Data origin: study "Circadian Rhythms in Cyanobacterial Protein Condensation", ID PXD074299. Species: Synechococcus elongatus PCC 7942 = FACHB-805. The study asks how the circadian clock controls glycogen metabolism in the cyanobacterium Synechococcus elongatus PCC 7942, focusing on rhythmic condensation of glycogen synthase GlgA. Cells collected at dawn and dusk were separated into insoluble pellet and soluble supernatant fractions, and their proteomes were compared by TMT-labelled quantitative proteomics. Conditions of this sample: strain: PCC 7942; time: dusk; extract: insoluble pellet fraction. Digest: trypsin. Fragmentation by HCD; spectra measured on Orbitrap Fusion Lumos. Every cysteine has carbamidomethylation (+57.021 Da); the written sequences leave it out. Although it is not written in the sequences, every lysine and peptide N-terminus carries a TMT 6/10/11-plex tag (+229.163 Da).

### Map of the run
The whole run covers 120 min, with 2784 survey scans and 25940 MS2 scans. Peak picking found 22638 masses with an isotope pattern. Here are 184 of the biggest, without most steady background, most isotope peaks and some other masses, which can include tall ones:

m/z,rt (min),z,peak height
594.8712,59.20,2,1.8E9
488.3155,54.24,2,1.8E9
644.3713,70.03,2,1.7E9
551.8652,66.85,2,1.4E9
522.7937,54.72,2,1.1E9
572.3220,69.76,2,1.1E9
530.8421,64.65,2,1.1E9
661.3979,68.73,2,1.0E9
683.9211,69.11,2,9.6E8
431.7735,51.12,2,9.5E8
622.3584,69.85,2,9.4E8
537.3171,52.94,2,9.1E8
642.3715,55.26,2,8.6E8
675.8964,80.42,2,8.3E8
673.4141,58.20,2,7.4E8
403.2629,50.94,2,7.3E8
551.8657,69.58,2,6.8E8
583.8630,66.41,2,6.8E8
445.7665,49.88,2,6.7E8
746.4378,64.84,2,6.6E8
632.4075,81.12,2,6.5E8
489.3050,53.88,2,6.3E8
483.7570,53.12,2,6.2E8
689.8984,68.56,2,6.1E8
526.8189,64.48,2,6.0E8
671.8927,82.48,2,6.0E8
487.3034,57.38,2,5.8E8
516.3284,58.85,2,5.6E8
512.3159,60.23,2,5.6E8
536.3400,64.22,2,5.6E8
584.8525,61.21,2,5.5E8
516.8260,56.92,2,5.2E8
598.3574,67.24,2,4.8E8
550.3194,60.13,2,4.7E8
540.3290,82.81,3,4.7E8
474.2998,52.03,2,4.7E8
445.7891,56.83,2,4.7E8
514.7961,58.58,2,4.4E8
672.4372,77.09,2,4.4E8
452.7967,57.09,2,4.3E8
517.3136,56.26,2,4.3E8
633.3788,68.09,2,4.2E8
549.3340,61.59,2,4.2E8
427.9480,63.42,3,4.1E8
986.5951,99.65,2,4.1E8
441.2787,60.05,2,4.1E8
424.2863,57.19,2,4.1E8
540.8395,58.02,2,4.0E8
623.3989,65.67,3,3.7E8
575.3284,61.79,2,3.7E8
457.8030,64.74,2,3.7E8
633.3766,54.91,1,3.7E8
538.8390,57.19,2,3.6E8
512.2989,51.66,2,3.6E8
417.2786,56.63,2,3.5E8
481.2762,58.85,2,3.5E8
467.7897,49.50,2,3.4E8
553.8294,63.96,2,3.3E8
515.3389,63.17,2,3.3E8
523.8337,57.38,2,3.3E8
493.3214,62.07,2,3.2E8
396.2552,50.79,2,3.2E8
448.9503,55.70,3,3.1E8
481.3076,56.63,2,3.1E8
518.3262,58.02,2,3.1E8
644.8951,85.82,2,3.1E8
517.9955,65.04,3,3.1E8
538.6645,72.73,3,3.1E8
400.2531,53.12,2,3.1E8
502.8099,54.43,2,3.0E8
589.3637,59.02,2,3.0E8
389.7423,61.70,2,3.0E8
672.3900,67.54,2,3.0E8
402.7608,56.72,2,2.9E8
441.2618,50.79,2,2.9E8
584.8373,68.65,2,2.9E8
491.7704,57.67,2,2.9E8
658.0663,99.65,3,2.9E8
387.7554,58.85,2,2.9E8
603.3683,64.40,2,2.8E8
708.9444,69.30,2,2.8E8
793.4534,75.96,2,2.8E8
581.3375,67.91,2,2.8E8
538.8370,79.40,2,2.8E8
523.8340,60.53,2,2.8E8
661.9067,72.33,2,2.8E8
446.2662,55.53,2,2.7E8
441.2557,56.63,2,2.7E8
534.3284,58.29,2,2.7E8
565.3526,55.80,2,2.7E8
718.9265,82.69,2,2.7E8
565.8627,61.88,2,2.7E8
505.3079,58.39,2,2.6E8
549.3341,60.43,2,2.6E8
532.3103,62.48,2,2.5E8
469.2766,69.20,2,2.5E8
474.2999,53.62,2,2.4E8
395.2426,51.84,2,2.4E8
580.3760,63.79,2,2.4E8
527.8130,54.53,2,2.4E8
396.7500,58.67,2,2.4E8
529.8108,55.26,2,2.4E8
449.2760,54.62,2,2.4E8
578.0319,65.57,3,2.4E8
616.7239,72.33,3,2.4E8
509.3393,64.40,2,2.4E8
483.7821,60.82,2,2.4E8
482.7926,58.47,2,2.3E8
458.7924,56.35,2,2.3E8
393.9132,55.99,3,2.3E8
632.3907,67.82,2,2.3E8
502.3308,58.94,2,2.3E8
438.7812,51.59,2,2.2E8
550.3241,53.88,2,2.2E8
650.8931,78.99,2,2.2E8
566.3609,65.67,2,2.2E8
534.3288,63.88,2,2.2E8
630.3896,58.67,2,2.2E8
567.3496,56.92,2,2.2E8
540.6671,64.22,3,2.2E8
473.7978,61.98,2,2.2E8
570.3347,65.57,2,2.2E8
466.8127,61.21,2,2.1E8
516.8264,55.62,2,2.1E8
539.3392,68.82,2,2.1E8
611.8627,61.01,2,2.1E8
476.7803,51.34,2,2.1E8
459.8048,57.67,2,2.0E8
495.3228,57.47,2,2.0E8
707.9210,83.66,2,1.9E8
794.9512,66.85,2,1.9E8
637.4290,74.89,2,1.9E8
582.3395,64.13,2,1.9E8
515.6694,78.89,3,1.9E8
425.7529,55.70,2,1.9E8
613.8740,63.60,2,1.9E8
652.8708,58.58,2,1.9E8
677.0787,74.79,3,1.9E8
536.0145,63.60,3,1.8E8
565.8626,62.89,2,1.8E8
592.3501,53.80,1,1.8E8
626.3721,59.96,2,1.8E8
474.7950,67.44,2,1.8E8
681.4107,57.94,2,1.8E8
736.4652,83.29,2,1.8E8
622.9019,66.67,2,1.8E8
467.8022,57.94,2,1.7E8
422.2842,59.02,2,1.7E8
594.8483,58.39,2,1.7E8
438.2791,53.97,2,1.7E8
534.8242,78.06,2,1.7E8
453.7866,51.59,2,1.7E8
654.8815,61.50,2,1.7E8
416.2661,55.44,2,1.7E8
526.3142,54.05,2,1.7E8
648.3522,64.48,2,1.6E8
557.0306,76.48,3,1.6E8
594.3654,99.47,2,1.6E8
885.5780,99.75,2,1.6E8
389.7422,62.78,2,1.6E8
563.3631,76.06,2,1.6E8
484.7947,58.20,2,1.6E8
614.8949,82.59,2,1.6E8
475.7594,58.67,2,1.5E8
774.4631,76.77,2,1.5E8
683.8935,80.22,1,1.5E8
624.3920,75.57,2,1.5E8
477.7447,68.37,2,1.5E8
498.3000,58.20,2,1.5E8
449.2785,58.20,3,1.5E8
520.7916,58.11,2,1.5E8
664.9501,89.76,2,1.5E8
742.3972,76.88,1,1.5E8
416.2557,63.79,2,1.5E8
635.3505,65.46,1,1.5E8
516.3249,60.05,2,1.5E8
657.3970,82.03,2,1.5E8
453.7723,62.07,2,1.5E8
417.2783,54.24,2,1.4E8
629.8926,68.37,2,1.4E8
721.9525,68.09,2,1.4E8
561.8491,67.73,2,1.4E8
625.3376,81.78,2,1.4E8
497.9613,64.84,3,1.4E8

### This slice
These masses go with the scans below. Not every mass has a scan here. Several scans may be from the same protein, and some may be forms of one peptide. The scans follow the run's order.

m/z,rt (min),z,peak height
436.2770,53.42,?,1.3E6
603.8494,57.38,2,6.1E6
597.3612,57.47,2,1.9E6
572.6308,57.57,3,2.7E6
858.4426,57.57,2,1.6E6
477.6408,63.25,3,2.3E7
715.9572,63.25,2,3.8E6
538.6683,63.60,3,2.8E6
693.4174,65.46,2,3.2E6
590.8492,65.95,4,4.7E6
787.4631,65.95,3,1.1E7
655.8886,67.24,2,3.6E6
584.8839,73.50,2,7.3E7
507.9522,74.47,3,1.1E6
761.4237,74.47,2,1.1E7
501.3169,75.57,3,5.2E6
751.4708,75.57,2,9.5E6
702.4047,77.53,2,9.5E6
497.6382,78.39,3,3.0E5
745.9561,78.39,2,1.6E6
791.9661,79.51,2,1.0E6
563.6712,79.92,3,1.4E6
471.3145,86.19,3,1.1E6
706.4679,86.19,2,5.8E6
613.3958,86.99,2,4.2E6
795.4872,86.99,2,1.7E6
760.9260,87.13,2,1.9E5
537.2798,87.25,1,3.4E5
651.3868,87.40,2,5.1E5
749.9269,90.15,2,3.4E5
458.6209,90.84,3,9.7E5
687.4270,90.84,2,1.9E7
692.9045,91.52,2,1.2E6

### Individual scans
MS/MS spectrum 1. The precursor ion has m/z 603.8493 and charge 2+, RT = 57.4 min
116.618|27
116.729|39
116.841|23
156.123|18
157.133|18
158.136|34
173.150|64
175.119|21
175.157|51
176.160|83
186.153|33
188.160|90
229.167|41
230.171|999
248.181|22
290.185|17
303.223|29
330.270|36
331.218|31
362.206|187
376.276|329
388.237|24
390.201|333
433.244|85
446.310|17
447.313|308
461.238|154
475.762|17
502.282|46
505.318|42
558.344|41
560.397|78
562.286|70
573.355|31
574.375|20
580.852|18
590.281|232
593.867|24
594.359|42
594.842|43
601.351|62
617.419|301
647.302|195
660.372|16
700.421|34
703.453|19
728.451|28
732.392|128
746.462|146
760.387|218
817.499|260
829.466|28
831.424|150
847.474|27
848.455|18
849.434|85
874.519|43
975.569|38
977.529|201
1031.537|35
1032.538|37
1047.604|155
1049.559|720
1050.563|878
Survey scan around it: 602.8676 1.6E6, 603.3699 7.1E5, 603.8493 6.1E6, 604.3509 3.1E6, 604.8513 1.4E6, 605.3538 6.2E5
Candidates:
1. CAEGIAK (confidence 0.99)
Protein: 1,4-dihydroxy-2-naphthoyl-CoA synthase (menB, Q31QP0)
Fragment matches: 230.171: whole tag, 362.206: a_1, 376.276: y_1, 390.201: b_1, 433.244: a_2, 447.313: y_2, 461.238: b_2, 560.397: y_3, 562.286: a_3, 590.281: b_3, 594.842: precursor-H2O 2+, 617.419: y_4, 647.302: b_4, 728.451: y_5-H2O, 732.392: a_5, 746.462: y_5, 760.387: b_5, 817.499: y_6, 831.424: b_6

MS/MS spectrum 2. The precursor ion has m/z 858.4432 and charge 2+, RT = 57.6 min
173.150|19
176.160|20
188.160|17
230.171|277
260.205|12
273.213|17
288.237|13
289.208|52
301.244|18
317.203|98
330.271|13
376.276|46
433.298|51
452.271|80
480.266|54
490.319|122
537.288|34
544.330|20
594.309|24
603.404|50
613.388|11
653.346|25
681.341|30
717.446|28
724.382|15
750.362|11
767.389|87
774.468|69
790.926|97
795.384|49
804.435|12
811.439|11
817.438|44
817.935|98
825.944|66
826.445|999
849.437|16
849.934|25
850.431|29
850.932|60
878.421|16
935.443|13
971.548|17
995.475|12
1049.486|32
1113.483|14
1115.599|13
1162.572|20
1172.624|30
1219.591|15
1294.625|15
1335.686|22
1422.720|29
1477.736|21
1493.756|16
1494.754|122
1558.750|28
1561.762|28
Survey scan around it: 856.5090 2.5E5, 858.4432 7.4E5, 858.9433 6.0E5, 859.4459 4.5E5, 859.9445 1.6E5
Candidates:
1. SYGGSNM[Oxidation]GNLGGK (confidence 0.99)
Protein: 1,4-alpha-glucan branching enzyme GlgB (glgB, P16954)
Fragment matches: 230.171: whole tag, 289.208: a_1, 317.203: b_1, 376.276: y_1, 433.298: y_2, 452.271: a_2, 480.266: b_2, 490.319: y_3, 537.288: b_3, 594.309: b_4, 603.404: y_4, 653.346: a_5, 681.341: b_5, 717.446: y_5, 767.389: a_6, 774.468: y_6, 795.384: b_6, 826.445: precursor-CH4SO 2+, 849.437: precursor-H2O 2+, 849.934: precursor-NH3 2+, 850.431: precursor-NH3 2+ iso1, 878.421: b_7-CH4SO, 935.443: b_8-CH4SO, 971.548: y_8-CH4SO, 1049.486: b_9-CH4SO, 1113.483: b_9, 1115.599: y_10-CH4SO, 1162.572: y_10-NH3, 1172.624: y_11-CH4SO, 1219.591: y_11-NH3, 1335.686: y_12-CH4SO

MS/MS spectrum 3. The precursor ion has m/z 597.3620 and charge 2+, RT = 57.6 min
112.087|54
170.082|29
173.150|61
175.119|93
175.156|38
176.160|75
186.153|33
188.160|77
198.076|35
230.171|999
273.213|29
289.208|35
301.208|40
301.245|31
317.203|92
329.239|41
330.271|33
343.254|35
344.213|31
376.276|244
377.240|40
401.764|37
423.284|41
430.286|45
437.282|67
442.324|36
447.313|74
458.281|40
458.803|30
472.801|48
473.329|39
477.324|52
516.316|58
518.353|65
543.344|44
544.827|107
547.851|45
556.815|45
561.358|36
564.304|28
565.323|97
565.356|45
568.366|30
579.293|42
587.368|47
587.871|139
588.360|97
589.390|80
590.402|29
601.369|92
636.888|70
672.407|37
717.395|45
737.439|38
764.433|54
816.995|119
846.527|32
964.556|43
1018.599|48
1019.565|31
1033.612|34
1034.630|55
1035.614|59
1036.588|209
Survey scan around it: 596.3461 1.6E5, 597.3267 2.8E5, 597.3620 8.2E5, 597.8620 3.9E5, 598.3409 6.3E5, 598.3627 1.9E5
Candidates:
1. SLSAETK (confidence 0.90)
Protein: Chromophore lyase CpcS/CpeS (cpcS, Q31P22)
Fragment matches: 230.171: whole tag, 289.208: a_1, 317.203: b_1, 376.276: y_1, 430.286: b_2, 477.324: y_2, 588.360: b_4, 717.395: b_5, 764.433: y_5

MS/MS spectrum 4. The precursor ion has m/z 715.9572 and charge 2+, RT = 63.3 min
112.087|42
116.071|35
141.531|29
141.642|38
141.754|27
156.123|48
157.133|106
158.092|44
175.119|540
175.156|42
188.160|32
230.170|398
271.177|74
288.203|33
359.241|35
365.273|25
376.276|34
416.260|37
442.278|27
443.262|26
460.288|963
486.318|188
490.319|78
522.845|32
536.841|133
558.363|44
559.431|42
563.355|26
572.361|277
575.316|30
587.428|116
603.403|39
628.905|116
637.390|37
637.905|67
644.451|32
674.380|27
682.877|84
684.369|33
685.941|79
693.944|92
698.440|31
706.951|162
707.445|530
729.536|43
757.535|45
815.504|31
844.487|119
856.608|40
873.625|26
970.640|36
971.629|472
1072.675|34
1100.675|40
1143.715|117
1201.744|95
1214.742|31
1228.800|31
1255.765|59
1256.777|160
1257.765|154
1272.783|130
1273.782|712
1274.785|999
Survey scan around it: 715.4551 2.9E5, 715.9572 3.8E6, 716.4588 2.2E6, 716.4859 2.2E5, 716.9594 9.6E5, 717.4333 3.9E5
Candidates:
1. KGLVDTALR (confidence 0.99)
Protein: DNA-directed RNA polymerase subunit beta' (rpoC2, Q31N15)
Fragment matches: 112.087: imm. R-NH3, 158.092: y_1-NH3, 175.119: y_1, 230.170: whole tag, 271.177: y_2-NH3, 288.203: y_2, 359.241: y_3, 442.278: y_4-H2O, 443.262: y_4-NH3, 460.288: y_4, 486.318: b_5 2+, 536.841: b_6 2+, 559.431: a_1, 563.355: b_7-H2O 2+, 572.361: b_7 2+, 575.316: y_5, 587.428: b_1, 628.905: b_8 2+, 644.451: b_2, 674.380: y_6, 706.951: precursor-H2O 2+, 707.445: precursor-NH3 2+, 729.536: a_3, 757.535: b_3, 844.487: y_8, 856.608: b_4, 971.629: b_5, 1072.675: b_6, 1143.715: b_7

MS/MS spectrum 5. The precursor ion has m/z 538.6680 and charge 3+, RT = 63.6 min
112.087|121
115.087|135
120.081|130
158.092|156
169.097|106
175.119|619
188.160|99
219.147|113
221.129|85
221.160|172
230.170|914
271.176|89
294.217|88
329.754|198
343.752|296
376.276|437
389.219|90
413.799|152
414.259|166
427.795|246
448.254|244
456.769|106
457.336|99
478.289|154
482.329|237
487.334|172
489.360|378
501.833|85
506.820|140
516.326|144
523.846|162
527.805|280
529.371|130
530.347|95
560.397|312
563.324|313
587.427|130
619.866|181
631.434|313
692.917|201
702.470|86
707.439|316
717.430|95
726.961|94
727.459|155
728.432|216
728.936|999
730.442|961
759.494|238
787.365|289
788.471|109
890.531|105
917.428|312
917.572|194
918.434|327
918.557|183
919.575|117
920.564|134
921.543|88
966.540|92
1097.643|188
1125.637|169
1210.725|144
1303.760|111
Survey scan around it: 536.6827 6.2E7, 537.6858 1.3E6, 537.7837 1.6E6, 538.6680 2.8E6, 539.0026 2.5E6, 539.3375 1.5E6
Candidates:
1. LRPQMGAAALK (confidence 0.99)
Protein: Phosphoribosylformylglycinamidine synthase subunit PurL (purL, Q55041)
Fragment matches: 112.087: imm. R-NH3, 230.170: whole tag, 376.276: y_1, 448.254: b_6-NH3 2+, 456.769: b_6 2+, 482.329: b_2-NH3, 489.360: y_2, 527.805: b_8 2+, 560.397: y_3, 563.324: b_9 2+, 619.866: b_10 2+, 631.434: y_4, 702.470: y_5, 707.439: b_4-NH3, 759.494: y_6, 890.531: y_7, 966.540: b_7-NH3, 1097.643: a_9, 1125.637: b_9

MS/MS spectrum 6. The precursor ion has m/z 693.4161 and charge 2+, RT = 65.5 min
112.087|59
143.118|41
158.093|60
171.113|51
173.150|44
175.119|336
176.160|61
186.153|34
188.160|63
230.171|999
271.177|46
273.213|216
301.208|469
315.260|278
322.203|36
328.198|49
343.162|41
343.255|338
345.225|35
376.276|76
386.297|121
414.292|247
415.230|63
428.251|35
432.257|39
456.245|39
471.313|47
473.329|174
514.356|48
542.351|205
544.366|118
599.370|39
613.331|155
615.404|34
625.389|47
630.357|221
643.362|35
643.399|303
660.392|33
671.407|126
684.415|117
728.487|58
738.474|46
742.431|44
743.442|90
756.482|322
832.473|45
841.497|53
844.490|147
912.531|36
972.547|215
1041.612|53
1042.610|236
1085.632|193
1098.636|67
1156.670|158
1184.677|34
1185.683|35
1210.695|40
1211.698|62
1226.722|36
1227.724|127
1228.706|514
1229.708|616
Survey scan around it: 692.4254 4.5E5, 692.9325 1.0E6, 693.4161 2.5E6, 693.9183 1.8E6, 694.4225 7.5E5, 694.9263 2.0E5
Candidates:
1. AIQTLPTSGIR (confidence 0.99)
Protein: 2-succinyl-5-enolpyruvyl-6-hydroxy-3-cyclohexene-1-carboxylate synthase (menD, Q31NA4)
Fragment matches: 112.087: imm. R-NH3, 143.118: GI-CO internal, 158.093: y_1-NH3, 171.113: GI internal, 175.119: y_1, 230.171: whole tag, 271.177: y_2-NH3, 273.213: a_1, 301.208: b_1, 328.198: y_3-NH3, 343.162: PTSG internal, 345.225: y_3, 386.297: a_2, 414.292: b_2, 415.230: y_4-NH3, 432.257: y_4, 456.245: PTSGI internal, 514.356: a_3, 542.351: b_3, 613.331: y_6-NH3, 615.404: a_4, 625.389: b_4-H2O, 630.357: y_6, 643.399: b_4, 684.415: precursor-H2O 2+, 728.487: a_5, 738.474: b_5-H2O, 743.442: y_7, 756.482: b_5, 844.490: y_8, 972.547: y_9, 1041.612: b_8, 1085.632: y_10, 1098.636: b_9

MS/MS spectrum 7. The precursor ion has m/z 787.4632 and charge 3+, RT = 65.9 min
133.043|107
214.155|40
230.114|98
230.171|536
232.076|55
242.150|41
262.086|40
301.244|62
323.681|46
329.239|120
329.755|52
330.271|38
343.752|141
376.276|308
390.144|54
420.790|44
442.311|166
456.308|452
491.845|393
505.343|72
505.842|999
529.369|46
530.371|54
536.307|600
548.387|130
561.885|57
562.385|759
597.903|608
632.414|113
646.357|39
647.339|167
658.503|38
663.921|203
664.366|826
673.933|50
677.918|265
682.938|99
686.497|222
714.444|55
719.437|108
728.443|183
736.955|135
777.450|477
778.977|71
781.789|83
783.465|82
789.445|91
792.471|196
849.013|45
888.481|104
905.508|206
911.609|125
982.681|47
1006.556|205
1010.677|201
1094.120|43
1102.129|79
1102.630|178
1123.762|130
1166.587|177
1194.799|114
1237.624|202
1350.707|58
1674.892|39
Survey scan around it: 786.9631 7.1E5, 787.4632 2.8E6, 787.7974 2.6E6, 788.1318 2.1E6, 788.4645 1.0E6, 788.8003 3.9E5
Candidates:
1. VKPGAVIACTQIQCK (confidence 0.99)
Protein: DNA-directed RNA polymerase subunit beta' (rpoC2, Q31N15)
Fragment matches: 133.043: imm. C(cam), 214.155: QI-CO internal, 230.114: TQ internal, 230.171: whole tag, 232.076: AC internal, 242.150: QI internal, 262.086: CT internal, 301.244: a_1, 329.239: b_1, 343.752: b_2 2+, 376.276: y_1, 390.144: CTQ internal, 420.790: b_4 2+, 456.308: b_5 2+, 505.842: b_6 2+, 536.307: y_2, 562.385: b_7 2+, 597.903: b_8 2+, 646.357: y_3-H2O, 647.339: y_3-NH3, 658.503: a_2, 664.366: y_3, 677.918: b_9 2+, 686.497: b_2, 719.437: b_10-H2O 2+, 728.443: b_10 2+, 777.450: y_4, 781.789: precursor-NH3 3+, 783.465: b_11-H2O 2+, 792.471: b_11 2+, 849.013: b_12 2+, 888.481: y_5-NH3, 905.508: y_5, 911.609: b_5, 982.681: a_6, 1006.556: y_6, 1010.677: b_6, 1123.762: b_7, 1166.587: y_7, 1194.799: b_8, 1237.624: y_8, 1350.707: y_9, 1674.892: y_13

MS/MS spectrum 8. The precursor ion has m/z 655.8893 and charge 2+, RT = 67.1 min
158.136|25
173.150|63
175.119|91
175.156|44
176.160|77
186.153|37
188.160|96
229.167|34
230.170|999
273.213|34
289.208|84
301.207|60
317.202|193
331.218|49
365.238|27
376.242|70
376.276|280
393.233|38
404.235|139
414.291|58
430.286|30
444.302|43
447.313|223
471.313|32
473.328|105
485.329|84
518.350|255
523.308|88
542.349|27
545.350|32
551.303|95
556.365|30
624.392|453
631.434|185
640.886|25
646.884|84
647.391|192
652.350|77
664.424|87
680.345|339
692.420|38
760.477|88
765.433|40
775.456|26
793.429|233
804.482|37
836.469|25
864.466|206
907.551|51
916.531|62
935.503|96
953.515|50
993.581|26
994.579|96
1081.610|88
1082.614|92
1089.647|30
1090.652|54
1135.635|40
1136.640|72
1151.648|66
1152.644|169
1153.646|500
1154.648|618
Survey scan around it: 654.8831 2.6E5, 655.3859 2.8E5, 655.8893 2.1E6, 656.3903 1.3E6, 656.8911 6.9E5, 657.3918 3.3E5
Candidates:
1. SSFELAAK (confidence 0.99)
Protein: Aspartate carbamoyltransferase catalytic subunit (pyrB, Q31QG7)
Fragment matches: 230.170: whole tag, 289.208: a_1, 317.202: b_1, 376.242: a_2, 376.276: y_1, 404.235: b_2, 430.286: y_2-NH3, 447.313: y_2, 518.350: y_3, 523.308: a_3, 551.303: b_3, 631.434: y_4, 646.884: precursor-H2O 2+, 652.350: a_4, 680.345: b_4, 760.477: y_5, 765.433: a_5, 793.429: b_5, 836.469: a_6, 864.466: b_6, 907.551: y_6, 935.503: b_7, 994.579: y_7

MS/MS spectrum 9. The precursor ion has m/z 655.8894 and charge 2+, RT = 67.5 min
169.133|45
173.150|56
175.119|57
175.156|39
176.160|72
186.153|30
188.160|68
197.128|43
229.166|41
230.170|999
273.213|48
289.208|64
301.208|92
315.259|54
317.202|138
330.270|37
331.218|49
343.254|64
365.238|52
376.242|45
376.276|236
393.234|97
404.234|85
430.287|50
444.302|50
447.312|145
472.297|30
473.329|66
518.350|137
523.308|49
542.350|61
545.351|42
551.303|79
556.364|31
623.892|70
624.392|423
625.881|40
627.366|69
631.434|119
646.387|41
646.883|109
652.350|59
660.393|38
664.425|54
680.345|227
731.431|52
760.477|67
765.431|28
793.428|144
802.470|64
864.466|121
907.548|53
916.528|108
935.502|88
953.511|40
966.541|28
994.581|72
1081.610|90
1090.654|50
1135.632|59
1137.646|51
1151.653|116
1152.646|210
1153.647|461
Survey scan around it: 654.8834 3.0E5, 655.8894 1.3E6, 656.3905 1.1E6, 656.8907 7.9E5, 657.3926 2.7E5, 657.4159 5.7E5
The same precursor as scan 8 and at about the same time. Shared peaks include scan 8's b_7, y_1, y_2, y_3, y_4, y_5, y_6 and y_7.
Candidates:
1. SSFELAAK (confidence 0.99)
Protein: Aspartate carbamoyltransferase catalytic subunit (pyrB, Q31QG7)
Fragment matches: 230.170: whole tag, 289.208: a_1, 317.202: b_1, 376.242: a_2, 376.276: y_1, 404.234: b_2, 430.287: y_2-NH3, 447.312: y_2, 518.350: y_3, 523.308: a_3, 551.303: b_3, 631.434: y_4, 646.883: precursor-H2O 2+, 652.350: a_4, 680.345: b_4, 760.477: y_5, 765.431: a_5, 793.428: b_5, 864.466: b_6, 907.548: y_6, 935.502: b_7, 994.581: y_7

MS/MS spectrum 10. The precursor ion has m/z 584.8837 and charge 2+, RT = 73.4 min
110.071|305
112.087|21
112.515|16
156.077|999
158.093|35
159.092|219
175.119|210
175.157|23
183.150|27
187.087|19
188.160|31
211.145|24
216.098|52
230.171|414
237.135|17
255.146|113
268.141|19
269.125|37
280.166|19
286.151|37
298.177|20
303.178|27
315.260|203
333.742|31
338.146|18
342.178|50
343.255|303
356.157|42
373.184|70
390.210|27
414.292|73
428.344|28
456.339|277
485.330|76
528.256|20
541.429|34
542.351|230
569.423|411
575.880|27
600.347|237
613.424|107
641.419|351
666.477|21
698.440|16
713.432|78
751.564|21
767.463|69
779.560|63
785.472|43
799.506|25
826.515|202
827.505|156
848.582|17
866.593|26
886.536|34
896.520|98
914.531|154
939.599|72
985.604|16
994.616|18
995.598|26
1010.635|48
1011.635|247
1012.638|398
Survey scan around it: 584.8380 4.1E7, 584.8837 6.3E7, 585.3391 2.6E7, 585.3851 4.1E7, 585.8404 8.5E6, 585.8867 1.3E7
Candidates:
1. ILIPISQR (confidence 0.99)
Protein: DNA-directed RNA polymerase subunit beta' (rpoC2, Q31N15)
Fragment matches: 112.087: imm. R-NH3, 158.093: y_1-NH3, 175.119: y_1, 230.171: whole tag, 280.166: PIS-H2O internal, 286.151: y_2-NH3, 298.177: PIS internal, 303.178: y_2, 315.260: a_1, 343.255: b_1, 373.184: y_3-NH3, 390.210: y_3, 428.344: a_2, 456.339: b_2, 541.429: a_3, 569.423: b_3, 575.880: precursor-H2O 2+, 600.347: y_5, 666.477: b_4, 713.432: y_6, 751.564: a_5, 779.560: b_5, 826.515: y_7, 848.582: b_6-H2O, 866.593: b_6
Apparently also in the isolation window: IAAGVWSVH [z=2] - 156.077: y_1, 255.146: y_2, 342.178: y_3, 414.292: b_2, 485.330: b_3, 528.256: y_4, 542.351: b_4, 641.419: b_5, 827.505: b_6, 914.531: b_7

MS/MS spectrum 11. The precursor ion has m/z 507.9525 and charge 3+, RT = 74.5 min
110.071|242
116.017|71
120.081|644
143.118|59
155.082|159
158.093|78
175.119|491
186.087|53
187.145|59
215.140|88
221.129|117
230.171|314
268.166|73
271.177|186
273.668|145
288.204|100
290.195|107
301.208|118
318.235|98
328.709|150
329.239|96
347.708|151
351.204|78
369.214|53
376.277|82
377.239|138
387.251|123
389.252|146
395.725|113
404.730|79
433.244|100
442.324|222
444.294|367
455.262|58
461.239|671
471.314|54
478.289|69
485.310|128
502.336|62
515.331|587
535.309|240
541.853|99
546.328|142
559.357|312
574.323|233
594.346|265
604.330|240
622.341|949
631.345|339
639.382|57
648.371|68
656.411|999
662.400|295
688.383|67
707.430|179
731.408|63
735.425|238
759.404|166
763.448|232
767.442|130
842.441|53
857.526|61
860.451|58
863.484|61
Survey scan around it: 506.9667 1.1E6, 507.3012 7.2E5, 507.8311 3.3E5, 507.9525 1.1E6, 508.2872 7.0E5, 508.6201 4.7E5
Candidates:
1. ACIGQTFAGVIR (confidence 0.99)
Protein: Cold shock protein (Synpcc7942_1911, Q31LX8)
Fragment matches: 120.081: imm. F, 158.093: y_1-NH3, 175.119: y_1, 230.171: whole tag, 271.177: y_2-NH3, 288.204: y_2, 301.208: b_1, 433.244: a_2, 444.294: y_4, 461.239: b_2, 515.331: y_5, 546.328: a_3, 574.323: b_3, 631.345: b_4, 662.400: y_6, 731.408: a_5, 759.404: b_5, 763.448: y_7, 842.441: b_6-H2O, 860.451: b_6
Apparently also in the isolation window: FTGSLQPGITLR [z=3] - 389.252: y_3, 478.289: b_2, 502.336: y_4, 535.309: b_3, 559.357: y_5, 622.341: b_4, 656.411: y_6, 735.425: b_5, 863.484: b_6

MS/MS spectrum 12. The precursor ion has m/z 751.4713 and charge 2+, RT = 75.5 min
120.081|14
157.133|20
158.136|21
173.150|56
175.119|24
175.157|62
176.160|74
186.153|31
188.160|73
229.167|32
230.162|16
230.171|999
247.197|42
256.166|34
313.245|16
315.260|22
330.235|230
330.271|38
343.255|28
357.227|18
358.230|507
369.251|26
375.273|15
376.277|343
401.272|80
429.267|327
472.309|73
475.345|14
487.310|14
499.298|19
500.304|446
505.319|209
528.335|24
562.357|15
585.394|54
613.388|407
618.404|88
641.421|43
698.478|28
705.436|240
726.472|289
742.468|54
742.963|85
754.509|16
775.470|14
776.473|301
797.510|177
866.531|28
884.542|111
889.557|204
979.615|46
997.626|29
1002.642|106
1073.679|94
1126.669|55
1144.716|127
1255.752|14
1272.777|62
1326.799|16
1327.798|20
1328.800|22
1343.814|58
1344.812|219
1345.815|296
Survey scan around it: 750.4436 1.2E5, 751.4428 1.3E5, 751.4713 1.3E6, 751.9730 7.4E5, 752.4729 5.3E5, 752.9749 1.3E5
Candidates:
1. QAALLASIEK (confidence 0.99)
Protein: DUF3086 domain-containing protein (Synpcc7942_0380, Q31RA7)
Fragment matches: 230.171: whole tag, 256.166: AAL internal, 330.235: a_1, 358.230: b_1, 369.251: AALL internal, 376.277: y_1, 401.272: a_2, 429.267: b_2, 472.309: a_3, 487.310: y_2-H2O, 500.304: b_3, 505.319: y_2, 528.335: y_8-H2O 2+, 585.394: a_4, 613.388: b_4, 618.404: y_3, 698.478: a_5, 705.436: y_4, 726.472: b_5, 742.468: precursor-H2O 2+, 742.963: precursor-NH3 2+, 776.473: y_5, 797.510: b_6, 866.531: b_7-H2O, 884.542: b_7, 889.557: y_6, 979.615: b_8-H2O, 997.626: b_8, 1002.642: y_7, 1073.679: y_8, 1126.669: b_9, 1144.716: y_9

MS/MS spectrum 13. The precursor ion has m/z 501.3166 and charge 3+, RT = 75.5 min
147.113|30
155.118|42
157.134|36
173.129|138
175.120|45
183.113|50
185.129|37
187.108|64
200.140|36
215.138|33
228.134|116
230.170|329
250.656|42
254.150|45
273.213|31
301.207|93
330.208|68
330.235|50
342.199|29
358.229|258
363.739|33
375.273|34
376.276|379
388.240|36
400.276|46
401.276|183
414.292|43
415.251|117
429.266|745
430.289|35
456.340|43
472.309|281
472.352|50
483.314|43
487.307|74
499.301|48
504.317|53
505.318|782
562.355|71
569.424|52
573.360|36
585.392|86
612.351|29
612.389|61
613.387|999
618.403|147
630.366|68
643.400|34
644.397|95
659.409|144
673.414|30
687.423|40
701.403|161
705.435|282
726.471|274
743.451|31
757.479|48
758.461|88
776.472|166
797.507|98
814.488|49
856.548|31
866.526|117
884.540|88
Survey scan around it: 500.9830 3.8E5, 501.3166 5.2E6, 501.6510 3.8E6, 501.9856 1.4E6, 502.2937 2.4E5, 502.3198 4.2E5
The same neutral mass as scan 12, at another charge and at about the same time. Recurring here: that scan's b_5, b_6, b_7, y_1, y_2, y_3, y_4 and y_5.
Candidates:
1. QAALLASIEK (confidence 0.99)
Protein: DUF3086 domain-containing protein (Synpcc7942_0380, Q31RA7)
Fragment matches: 157.134: AL-CO internal, 185.129: AL internal, 230.170: whole tag, 330.235: a_1, 358.229: b_1, 376.276: y_1, 429.266: b_2, 472.309: a_3, 487.307: y_2-H2O, 505.318: y_2, 585.392: a_4, 613.387: b_4, 618.403: y_3, 687.423: y_4-H2O, 705.435: y_4, 726.471: b_5, 758.461: y_5-H2O, 776.472: y_5, 797.507: b_6, 856.548: a_7, 866.526: b_7-H2O, 884.540: b_7

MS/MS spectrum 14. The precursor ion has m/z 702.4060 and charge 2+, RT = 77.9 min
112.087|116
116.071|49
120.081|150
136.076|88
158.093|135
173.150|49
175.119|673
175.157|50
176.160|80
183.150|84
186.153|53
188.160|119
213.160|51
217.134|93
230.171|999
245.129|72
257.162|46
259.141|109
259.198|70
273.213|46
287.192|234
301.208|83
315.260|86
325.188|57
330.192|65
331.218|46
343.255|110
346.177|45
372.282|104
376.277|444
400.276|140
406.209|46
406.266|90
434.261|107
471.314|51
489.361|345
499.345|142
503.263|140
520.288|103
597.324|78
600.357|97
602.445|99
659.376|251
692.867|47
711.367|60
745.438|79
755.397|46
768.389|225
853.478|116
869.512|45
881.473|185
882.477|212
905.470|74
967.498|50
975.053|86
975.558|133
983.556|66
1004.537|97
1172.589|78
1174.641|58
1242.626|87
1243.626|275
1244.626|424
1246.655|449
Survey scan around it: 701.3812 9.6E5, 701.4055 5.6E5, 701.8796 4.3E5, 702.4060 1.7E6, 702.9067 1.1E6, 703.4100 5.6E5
Candidates:
1. GIVCPINFVR (confidence 0.99)
Protein: UPF0033 domain-containing protein (Synpcc7942_2075, Q31LG4)
Fragment matches: 112.087: imm. R-NH3, 120.081: imm. F, 158.093: y_1-NH3, 175.119: y_1, 230.171: whole tag, 257.162: y_2-NH3, 259.198: a_1, 287.192: b_1, 325.188: PIN internal, 372.282: a_2, 400.276: b_2, 499.345: b_3, 659.376: b_4, 745.438: y_6, 869.512: b_6, 905.470: y_7, 983.556: b_7, 1004.537: y_8

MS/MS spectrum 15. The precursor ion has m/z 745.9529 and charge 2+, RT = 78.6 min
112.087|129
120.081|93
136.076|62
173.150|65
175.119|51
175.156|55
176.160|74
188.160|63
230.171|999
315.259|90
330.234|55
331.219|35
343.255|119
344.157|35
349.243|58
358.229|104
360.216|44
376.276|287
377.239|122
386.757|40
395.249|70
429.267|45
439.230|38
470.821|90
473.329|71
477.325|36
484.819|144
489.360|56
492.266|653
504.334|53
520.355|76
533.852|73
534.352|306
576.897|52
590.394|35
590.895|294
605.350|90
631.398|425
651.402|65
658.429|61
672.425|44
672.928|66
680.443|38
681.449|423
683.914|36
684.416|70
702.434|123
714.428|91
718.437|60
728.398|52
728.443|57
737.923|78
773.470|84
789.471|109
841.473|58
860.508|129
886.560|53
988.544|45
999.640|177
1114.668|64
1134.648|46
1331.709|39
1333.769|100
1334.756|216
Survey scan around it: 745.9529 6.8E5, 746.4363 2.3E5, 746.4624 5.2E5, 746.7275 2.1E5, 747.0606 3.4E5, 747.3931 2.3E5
Candidates:
1. FN[Deamidated]LLAAPGTK (confidence 0.99)
Protein: DNA-directed RNA polymerase subunit beta' (rpoC2, Q31N15)
Fragment matches: 120.081: imm. F, 230.171: whole tag, 349.243: a_1, 376.276: y_1, 377.239: b_1, 477.325: y_2, 492.266: b_2, 605.350: b_3, 631.398: y_4, 702.434: y_5, 718.437: b_4, 773.470: y_6, 789.471: b_5, 860.508: b_6, 886.560: y_7, 999.640: y_8, 1114.668: y_9

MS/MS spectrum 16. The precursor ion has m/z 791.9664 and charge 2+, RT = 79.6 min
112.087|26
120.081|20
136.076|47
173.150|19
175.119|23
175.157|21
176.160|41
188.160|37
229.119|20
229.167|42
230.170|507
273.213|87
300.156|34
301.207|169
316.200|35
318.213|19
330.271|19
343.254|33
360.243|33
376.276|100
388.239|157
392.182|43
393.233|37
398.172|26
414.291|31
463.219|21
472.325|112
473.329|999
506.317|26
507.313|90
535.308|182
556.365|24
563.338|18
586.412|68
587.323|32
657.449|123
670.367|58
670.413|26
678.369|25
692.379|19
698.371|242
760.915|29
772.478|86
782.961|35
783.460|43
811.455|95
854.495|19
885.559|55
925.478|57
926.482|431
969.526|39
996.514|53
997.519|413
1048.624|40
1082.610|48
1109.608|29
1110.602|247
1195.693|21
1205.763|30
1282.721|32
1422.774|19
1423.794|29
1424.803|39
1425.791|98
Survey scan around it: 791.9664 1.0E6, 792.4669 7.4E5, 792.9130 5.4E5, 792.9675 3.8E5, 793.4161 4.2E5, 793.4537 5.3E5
Candidates:
1. ASFYIDAIPK (confidence 0.99)
Protein: Penicillin V acylase. Cysteine peptidase. MEROPS family C59 (Synpcc7942_2150, Q31L89)
Fragment matches: 120.081: imm. F, 136.076: imm. Y, 229.119: ID internal, 230.170: whole tag, 273.213: a_1, 300.156: IDA internal, 301.207: b_1, 360.243: a_2, 376.276: y_1, 388.239: b_2, 392.182: YID internal, 398.172: SFY internal, 463.219: YIDA internal, 473.329: y_2, 507.313: a_3, 535.308: b_3, 586.412: y_3, 657.449: y_4, 670.367: a_4, 698.371: b_4, 772.478: y_5, 782.961: precursor-H2O 2+, 783.460: precursor-NH3 2+, 811.455: b_5, 885.559: y_6, 926.482: b_6, 969.526: a_7, 997.519: b_7, 1048.624: y_7, 1082.610: a_8, 1110.602: b_8, 1195.693: y_8, 1282.721: y_9

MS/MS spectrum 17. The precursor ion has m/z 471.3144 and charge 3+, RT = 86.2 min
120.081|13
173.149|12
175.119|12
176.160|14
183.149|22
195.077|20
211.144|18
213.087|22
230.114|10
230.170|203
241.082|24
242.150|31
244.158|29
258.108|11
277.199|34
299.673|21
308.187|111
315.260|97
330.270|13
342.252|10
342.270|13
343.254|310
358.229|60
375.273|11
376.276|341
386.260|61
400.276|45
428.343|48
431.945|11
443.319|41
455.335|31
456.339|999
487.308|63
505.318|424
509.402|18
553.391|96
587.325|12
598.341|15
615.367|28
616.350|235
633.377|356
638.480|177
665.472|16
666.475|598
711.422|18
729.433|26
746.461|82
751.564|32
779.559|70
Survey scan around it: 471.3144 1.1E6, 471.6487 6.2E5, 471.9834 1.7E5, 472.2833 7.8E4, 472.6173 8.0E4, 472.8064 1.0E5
Candidates:
1. LLPLLQEK (confidence 0.99)
Protein: FIST C-domain domain-containing protein (Synpcc7942_0360, Q31RC7)
Fragment matches: 183.149: LP-CO internal, 211.144: LP internal, 230.114: QE-CO internal, 230.170: whole tag, 242.150: LQ internal, 244.158: y_2-H2O 2+, 258.108: QE internal, 308.187: y_3-H2O 2+, 315.260: a_1, 343.254: b_1, 376.276: y_1, 428.343: a_2, 456.339: b_2, 487.308: y_2-H2O, 505.318: y_2, 553.391: b_3, 615.367: y_3-H2O, 616.350: y_3-NH3, 633.377: y_3, 638.480: a_4, 666.475: b_4, 729.433: y_4-NH3, 746.461: y_4, 751.564: a_5, 779.559: b_5

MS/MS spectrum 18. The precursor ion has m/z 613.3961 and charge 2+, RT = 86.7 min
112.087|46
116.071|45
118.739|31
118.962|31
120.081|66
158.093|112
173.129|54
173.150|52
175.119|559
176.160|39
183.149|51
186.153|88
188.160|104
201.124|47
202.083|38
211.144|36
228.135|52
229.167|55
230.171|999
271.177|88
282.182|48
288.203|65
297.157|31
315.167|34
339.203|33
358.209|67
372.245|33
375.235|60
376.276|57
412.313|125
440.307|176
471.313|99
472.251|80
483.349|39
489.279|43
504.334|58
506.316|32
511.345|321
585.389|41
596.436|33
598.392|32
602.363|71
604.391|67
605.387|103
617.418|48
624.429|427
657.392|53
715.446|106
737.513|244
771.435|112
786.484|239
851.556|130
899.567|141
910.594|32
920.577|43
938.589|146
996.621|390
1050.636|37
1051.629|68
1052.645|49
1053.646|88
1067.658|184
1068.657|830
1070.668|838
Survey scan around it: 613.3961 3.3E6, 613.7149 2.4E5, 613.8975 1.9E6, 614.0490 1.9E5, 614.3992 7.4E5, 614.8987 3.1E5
Candidates:
1. PIAILNSLR (confidence 0.99)
Protein: Phosphoribosylformylglycinamidine synthase subunit PurL (purL, Q55041)
Fragment matches: 112.087: imm. R-NH3, 158.093: y_1-NH3, 175.119: y_1, 230.171: whole tag, 271.177: y_2-NH3, 288.203: y_2, 297.157: LNS-H2O internal, 315.167: LNS internal, 358.209: y_3-NH3, 375.235: y_3, 412.313: a_2, 440.307: b_2, 472.251: y_4-NH3, 483.349: a_3, 489.279: y_4, 511.345: b_3, 596.436: a_4, 602.363: y_5, 604.391: precursor-H2O 2+, 624.429: b_4, 715.446: y_6, 737.513: b_5, 786.484: y_7, 851.556: b_6, 899.567: y_8, 910.594: a_7, 920.577: b_7-H2O, 938.589: b_7

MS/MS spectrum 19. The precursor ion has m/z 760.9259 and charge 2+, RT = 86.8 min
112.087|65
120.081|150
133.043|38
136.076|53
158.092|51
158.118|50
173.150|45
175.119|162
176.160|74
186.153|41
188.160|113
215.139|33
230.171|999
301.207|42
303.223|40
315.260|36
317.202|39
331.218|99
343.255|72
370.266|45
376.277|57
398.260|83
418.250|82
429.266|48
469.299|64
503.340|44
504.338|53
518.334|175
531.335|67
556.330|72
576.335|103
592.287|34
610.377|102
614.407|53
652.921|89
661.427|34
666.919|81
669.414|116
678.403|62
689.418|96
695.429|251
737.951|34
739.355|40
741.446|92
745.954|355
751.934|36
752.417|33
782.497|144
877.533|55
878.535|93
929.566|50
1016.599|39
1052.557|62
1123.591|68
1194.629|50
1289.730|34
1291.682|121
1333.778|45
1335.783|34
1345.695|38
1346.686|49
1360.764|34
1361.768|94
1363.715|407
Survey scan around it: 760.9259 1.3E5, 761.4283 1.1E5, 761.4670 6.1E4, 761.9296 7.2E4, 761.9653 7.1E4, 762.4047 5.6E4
Candidates:
1. PAASLLFSCLGR (confidence 0.99)
Protein: FIST C-domain domain-containing protein (Synpcc7942_0360, Q31RC7)
Fragment matches: 112.087: imm. R-NH3, 120.081: imm. F, 133.043: imm. C(cam), 158.092: y_1-NH3, 175.119: y_1, 230.171: whole tag, 370.266: a_2, 398.260: b_2, 469.299: b_3, 556.330: b_4, 592.287: y_5, 669.414: b_5, 739.355: y_6, 752.417: precursor-NH3 2+, 782.497: b_6, 929.566: b_7, 1016.599: b_8, 1052.557: y_9, 1123.591: y_10, 1194.629: y_11

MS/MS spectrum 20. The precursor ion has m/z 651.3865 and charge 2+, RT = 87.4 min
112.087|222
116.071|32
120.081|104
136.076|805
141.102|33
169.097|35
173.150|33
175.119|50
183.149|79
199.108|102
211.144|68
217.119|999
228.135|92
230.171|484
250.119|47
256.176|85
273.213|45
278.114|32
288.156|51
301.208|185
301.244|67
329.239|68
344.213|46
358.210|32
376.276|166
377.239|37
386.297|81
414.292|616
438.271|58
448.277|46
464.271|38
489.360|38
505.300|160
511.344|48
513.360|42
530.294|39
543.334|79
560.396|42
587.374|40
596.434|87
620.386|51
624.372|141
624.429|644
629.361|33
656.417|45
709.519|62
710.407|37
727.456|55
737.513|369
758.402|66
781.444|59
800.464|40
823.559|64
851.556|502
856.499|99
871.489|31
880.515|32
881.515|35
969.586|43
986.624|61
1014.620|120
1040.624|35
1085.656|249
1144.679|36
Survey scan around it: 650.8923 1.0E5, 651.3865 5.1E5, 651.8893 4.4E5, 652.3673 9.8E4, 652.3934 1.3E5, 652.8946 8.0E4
Candidates:
1. ALPLLNYAPT (confidence 0.99)
Protein: Phycobilisome rod-core linker polypeptide (Synpcc7942_2030, Q31LK9)
Fragment matches: 136.076: imm. Y, 141.102: AP-CO internal, 169.097: AP internal, 183.149: LP-CO internal, 199.108: y_2-H2O, 211.144: LP internal, 217.119: y_2, 228.135: LN internal, 230.171: whole tag, 250.119: NY-CO internal, 273.213: a_1, 278.114: NY internal, 288.156: y_3, 301.208: b_1, 386.297: a_2, 414.292: b_2, 438.271: PLLN internal, 511.344: b_3, 596.434: a_4, 624.429: b_4, 709.519: a_5, 737.513: b_5, 823.559: a_6, 851.556: b_6, 986.624: a_7, 1014.620: b_7, 1085.656: b_8

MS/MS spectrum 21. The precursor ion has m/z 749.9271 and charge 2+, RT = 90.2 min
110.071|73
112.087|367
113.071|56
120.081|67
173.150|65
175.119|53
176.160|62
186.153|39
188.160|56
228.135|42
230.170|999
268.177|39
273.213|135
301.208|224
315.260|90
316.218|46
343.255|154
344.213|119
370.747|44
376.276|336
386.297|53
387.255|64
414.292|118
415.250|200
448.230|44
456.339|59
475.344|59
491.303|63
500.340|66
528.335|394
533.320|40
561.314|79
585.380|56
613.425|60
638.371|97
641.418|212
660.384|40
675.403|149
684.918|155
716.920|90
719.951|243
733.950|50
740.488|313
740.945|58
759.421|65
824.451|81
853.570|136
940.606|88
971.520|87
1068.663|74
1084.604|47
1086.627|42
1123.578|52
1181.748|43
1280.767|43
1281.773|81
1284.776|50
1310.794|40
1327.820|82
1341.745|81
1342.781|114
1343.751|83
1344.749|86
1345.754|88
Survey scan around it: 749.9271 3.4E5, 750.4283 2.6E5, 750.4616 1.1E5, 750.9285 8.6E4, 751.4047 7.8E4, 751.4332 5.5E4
Candidates:
1. NALFWFDK (confidence 0.99)
Protein: 1,4-alpha-glucan branching enzyme GlgB (glgB, P16954)
Fragment matches: 120.081: imm. F, 230.170: whole tag, 316.218: a_1, 344.213: b_1, 376.276: y_1, 387.255: a_2, 415.250: b_2, 491.303: y_2, 500.340: a_3, 528.335: b_3, 638.371: y_3, 675.403: b_4, 824.451: y_4, 971.520: y_5, 1084.604: y_6, 1123.578: b_7

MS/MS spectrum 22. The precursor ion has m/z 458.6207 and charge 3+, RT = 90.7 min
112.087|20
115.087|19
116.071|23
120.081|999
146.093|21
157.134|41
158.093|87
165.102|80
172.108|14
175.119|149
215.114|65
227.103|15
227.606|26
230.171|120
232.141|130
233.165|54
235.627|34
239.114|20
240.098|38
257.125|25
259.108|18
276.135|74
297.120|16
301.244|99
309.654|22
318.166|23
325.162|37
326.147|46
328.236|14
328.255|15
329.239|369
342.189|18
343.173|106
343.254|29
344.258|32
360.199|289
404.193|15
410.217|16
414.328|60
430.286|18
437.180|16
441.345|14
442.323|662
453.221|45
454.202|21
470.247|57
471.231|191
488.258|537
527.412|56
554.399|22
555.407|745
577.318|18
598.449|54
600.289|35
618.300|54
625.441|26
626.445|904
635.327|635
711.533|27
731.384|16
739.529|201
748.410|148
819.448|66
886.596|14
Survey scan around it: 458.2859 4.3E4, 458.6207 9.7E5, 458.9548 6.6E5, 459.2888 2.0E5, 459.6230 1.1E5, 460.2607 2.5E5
Candidates:
1. VILALFQQGR (confidence 0.99)
Protein: Cold shock protein (Synpcc7942_1911, Q31LX8)
Fragment matches: 112.087: imm. R-NH3, 120.081: imm. F, 158.093: y_1-NH3, 175.119: y_1, 215.114: y_2-NH3, 230.171: whole tag, 232.141: y_2, 257.125: QQ internal, 276.135: FQ internal, 301.244: a_1, 309.654: y_5-NH3 2+, 318.166: y_5 2+, 329.239: b_1, 342.189: y_3-H2O, 343.173: y_3-NH3, 360.199: y_3, 404.193: FQQ internal, 414.328: a_2, 442.323: b_2, 470.247: y_4-H2O, 471.231: y_4-NH3, 488.258: y_4, 527.412: a_3, 555.407: b_3, 598.449: a_4, 618.300: y_5-NH3, 626.445: b_4, 635.327: y_5, 711.533: a_5, 731.384: y_6-NH3, 739.529: b_5, 748.410: y_6, 819.448: y_7, 886.596: b_6

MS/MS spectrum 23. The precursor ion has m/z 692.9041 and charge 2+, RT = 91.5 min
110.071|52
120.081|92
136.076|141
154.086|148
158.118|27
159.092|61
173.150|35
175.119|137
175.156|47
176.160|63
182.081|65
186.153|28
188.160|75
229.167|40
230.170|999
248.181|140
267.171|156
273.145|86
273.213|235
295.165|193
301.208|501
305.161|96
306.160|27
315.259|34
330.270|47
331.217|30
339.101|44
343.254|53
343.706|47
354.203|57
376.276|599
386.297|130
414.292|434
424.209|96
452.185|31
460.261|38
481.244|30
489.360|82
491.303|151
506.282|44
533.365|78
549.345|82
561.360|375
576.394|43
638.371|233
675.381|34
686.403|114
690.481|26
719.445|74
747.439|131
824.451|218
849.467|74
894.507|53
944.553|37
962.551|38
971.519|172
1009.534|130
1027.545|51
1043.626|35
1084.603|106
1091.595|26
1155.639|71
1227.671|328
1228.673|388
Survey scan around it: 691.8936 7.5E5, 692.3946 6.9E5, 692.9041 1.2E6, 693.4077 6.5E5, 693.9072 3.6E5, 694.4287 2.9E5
Compared with scan 21, this peptide measures about 114.05 Da lighter. Shared peaks include scan 21's y_1, y_2, y_3, y_4, y_5 and y_6. Moved by the same mass: that scan's b_2 to 301.208 (b_1 here), b_3 to 414.292 (b_2 here), b_4 to 561.360 (b_3 here), b_7 to 1009.534 (b_6 here).
Candidates:
1. ALFWFDK (confidence 0.99)
Protein: 1,4-alpha-glucan branching enzyme GlgB (glgB, P16954)
Fragment matches: 120.081: imm. F, 159.092: imm. W, 230.170: whole tag, 273.213: a_1, 301.208: b_1, 376.276: y_1, 386.297: a_2, 414.292: b_2, 491.303: y_2, 533.365: a_3, 561.360: b_3, 638.371: y_3, 719.445: a_4, 747.439: b_4, 824.451: y_4, 894.507: b_5, 971.519: y_5, 1009.534: b_6, 1084.603: y_6

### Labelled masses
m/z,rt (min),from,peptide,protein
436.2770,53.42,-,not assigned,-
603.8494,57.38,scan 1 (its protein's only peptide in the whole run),CAEGIAK,menB (rests on one peptide)
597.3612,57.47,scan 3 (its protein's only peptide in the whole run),SLSAETK,cpcS (rests on one peptide)
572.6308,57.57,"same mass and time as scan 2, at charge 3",SYGGSNM[Oxidation]GNLGGK,glgB
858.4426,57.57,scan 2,SYGGSNM[Oxidation]GNLGGK,glgB
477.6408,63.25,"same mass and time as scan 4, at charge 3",KGLVDTALR,rpoC2
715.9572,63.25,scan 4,KGLVDTALR,rpoC2
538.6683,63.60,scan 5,LRPQMGAAALK,purL
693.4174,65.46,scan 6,AIQTLPTSGIR,menD
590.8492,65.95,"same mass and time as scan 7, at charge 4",VKPGAVIACTQIQCK,rpoC2
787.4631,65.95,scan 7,VKPGAVIACTQIQCK,rpoC2
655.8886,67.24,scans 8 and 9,SSFELAAK,pyrB
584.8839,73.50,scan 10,ILIPISQR,rpoC2
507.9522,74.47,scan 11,ACIGQTFAGVIR,Cold shock protein (Q31LX8)
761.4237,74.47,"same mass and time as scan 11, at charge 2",ACIGQTFAGVIR,Cold shock protein (Q31LX8)
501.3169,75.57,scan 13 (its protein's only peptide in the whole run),QAALLASIEK,DUF3086 domain-containing protein (Q31RA7) (rests on one peptide)
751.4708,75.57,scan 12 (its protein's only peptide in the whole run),QAALLASIEK,DUF3086 domain-containing protein (Q31RA7) (rests on one peptide)
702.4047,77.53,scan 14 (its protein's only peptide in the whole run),GIVCPINFVR,UPF0033 domain-containing protein (Q31LG4) (rests on one peptide)
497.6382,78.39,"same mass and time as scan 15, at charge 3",FN[Deamidated]LLAAPGTK,rpoC2
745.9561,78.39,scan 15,FN[Deamidated]LLAAPGTK,rpoC2
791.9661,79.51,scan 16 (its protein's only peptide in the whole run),ASFYIDAIPK,Penicillin V acylase. Cysteine peptidase. MEROPS family C59 (Q31L89) (rests on one peptide)
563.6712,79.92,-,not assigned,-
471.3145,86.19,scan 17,LLPLLQEK,FIST C-domain domain-containing protein (Q31RC7)
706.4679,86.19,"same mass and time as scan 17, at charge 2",LLPLLQEK,FIST C-domain domain-containing protein (Q31RC7)
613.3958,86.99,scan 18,PIAILNSLR,purL
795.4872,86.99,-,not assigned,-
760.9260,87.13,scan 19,PAASLLFSCLGR,FIST C-domain domain-containing protein (Q31RC7)
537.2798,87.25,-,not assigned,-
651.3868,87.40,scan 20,ALPLLNYAPT,Phycobilisome rod-core linker polypeptide (Q31LK9)
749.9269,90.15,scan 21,NALFWFDK,glgB
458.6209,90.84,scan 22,VILALFQQGR,Cold shock protein (Q31LX8)
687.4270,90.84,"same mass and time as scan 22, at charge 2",VILALFQQGR,Cold shock protein (Q31LX8)
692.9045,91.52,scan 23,ALFWFDK,glgB

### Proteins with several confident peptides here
- Scans 2, 21 and 23: 3 peptides of 1,4-alpha-glucan branching enzyme GlgB (glgB, P16954). These scans cover residues 424-431 and 719-731 of its 774 residues.
- Scans 4, 7, 10 and 15: 4 peptides of DNA-directed RNA polymerase subunit beta' (rpoC2, Q31N15). These scans cover residues 188-196, 238-245, 572-581 and 863-877 of its 1318 residues.
- Scans 5 and 18: 2 peptides of Phosphoribosylformylglycinamidine synthase subunit PurL (purL, Q55041). These scans cover residues 126-134 and 458-468 of its 777 residues.
- Scans 11 and 22: 2 peptides of Cold shock protein (Synpcc7942_1911, Q31LX8). These scans cover residues 563-572 and 643-654 of its 745 residues.
- Scans 17 and 19: 2 peptides of FIST C-domain domain-containing protein (Synpcc7942_0360, Q31RC7). These scans cover residues 50-57 and 330-341 of its 398 residues.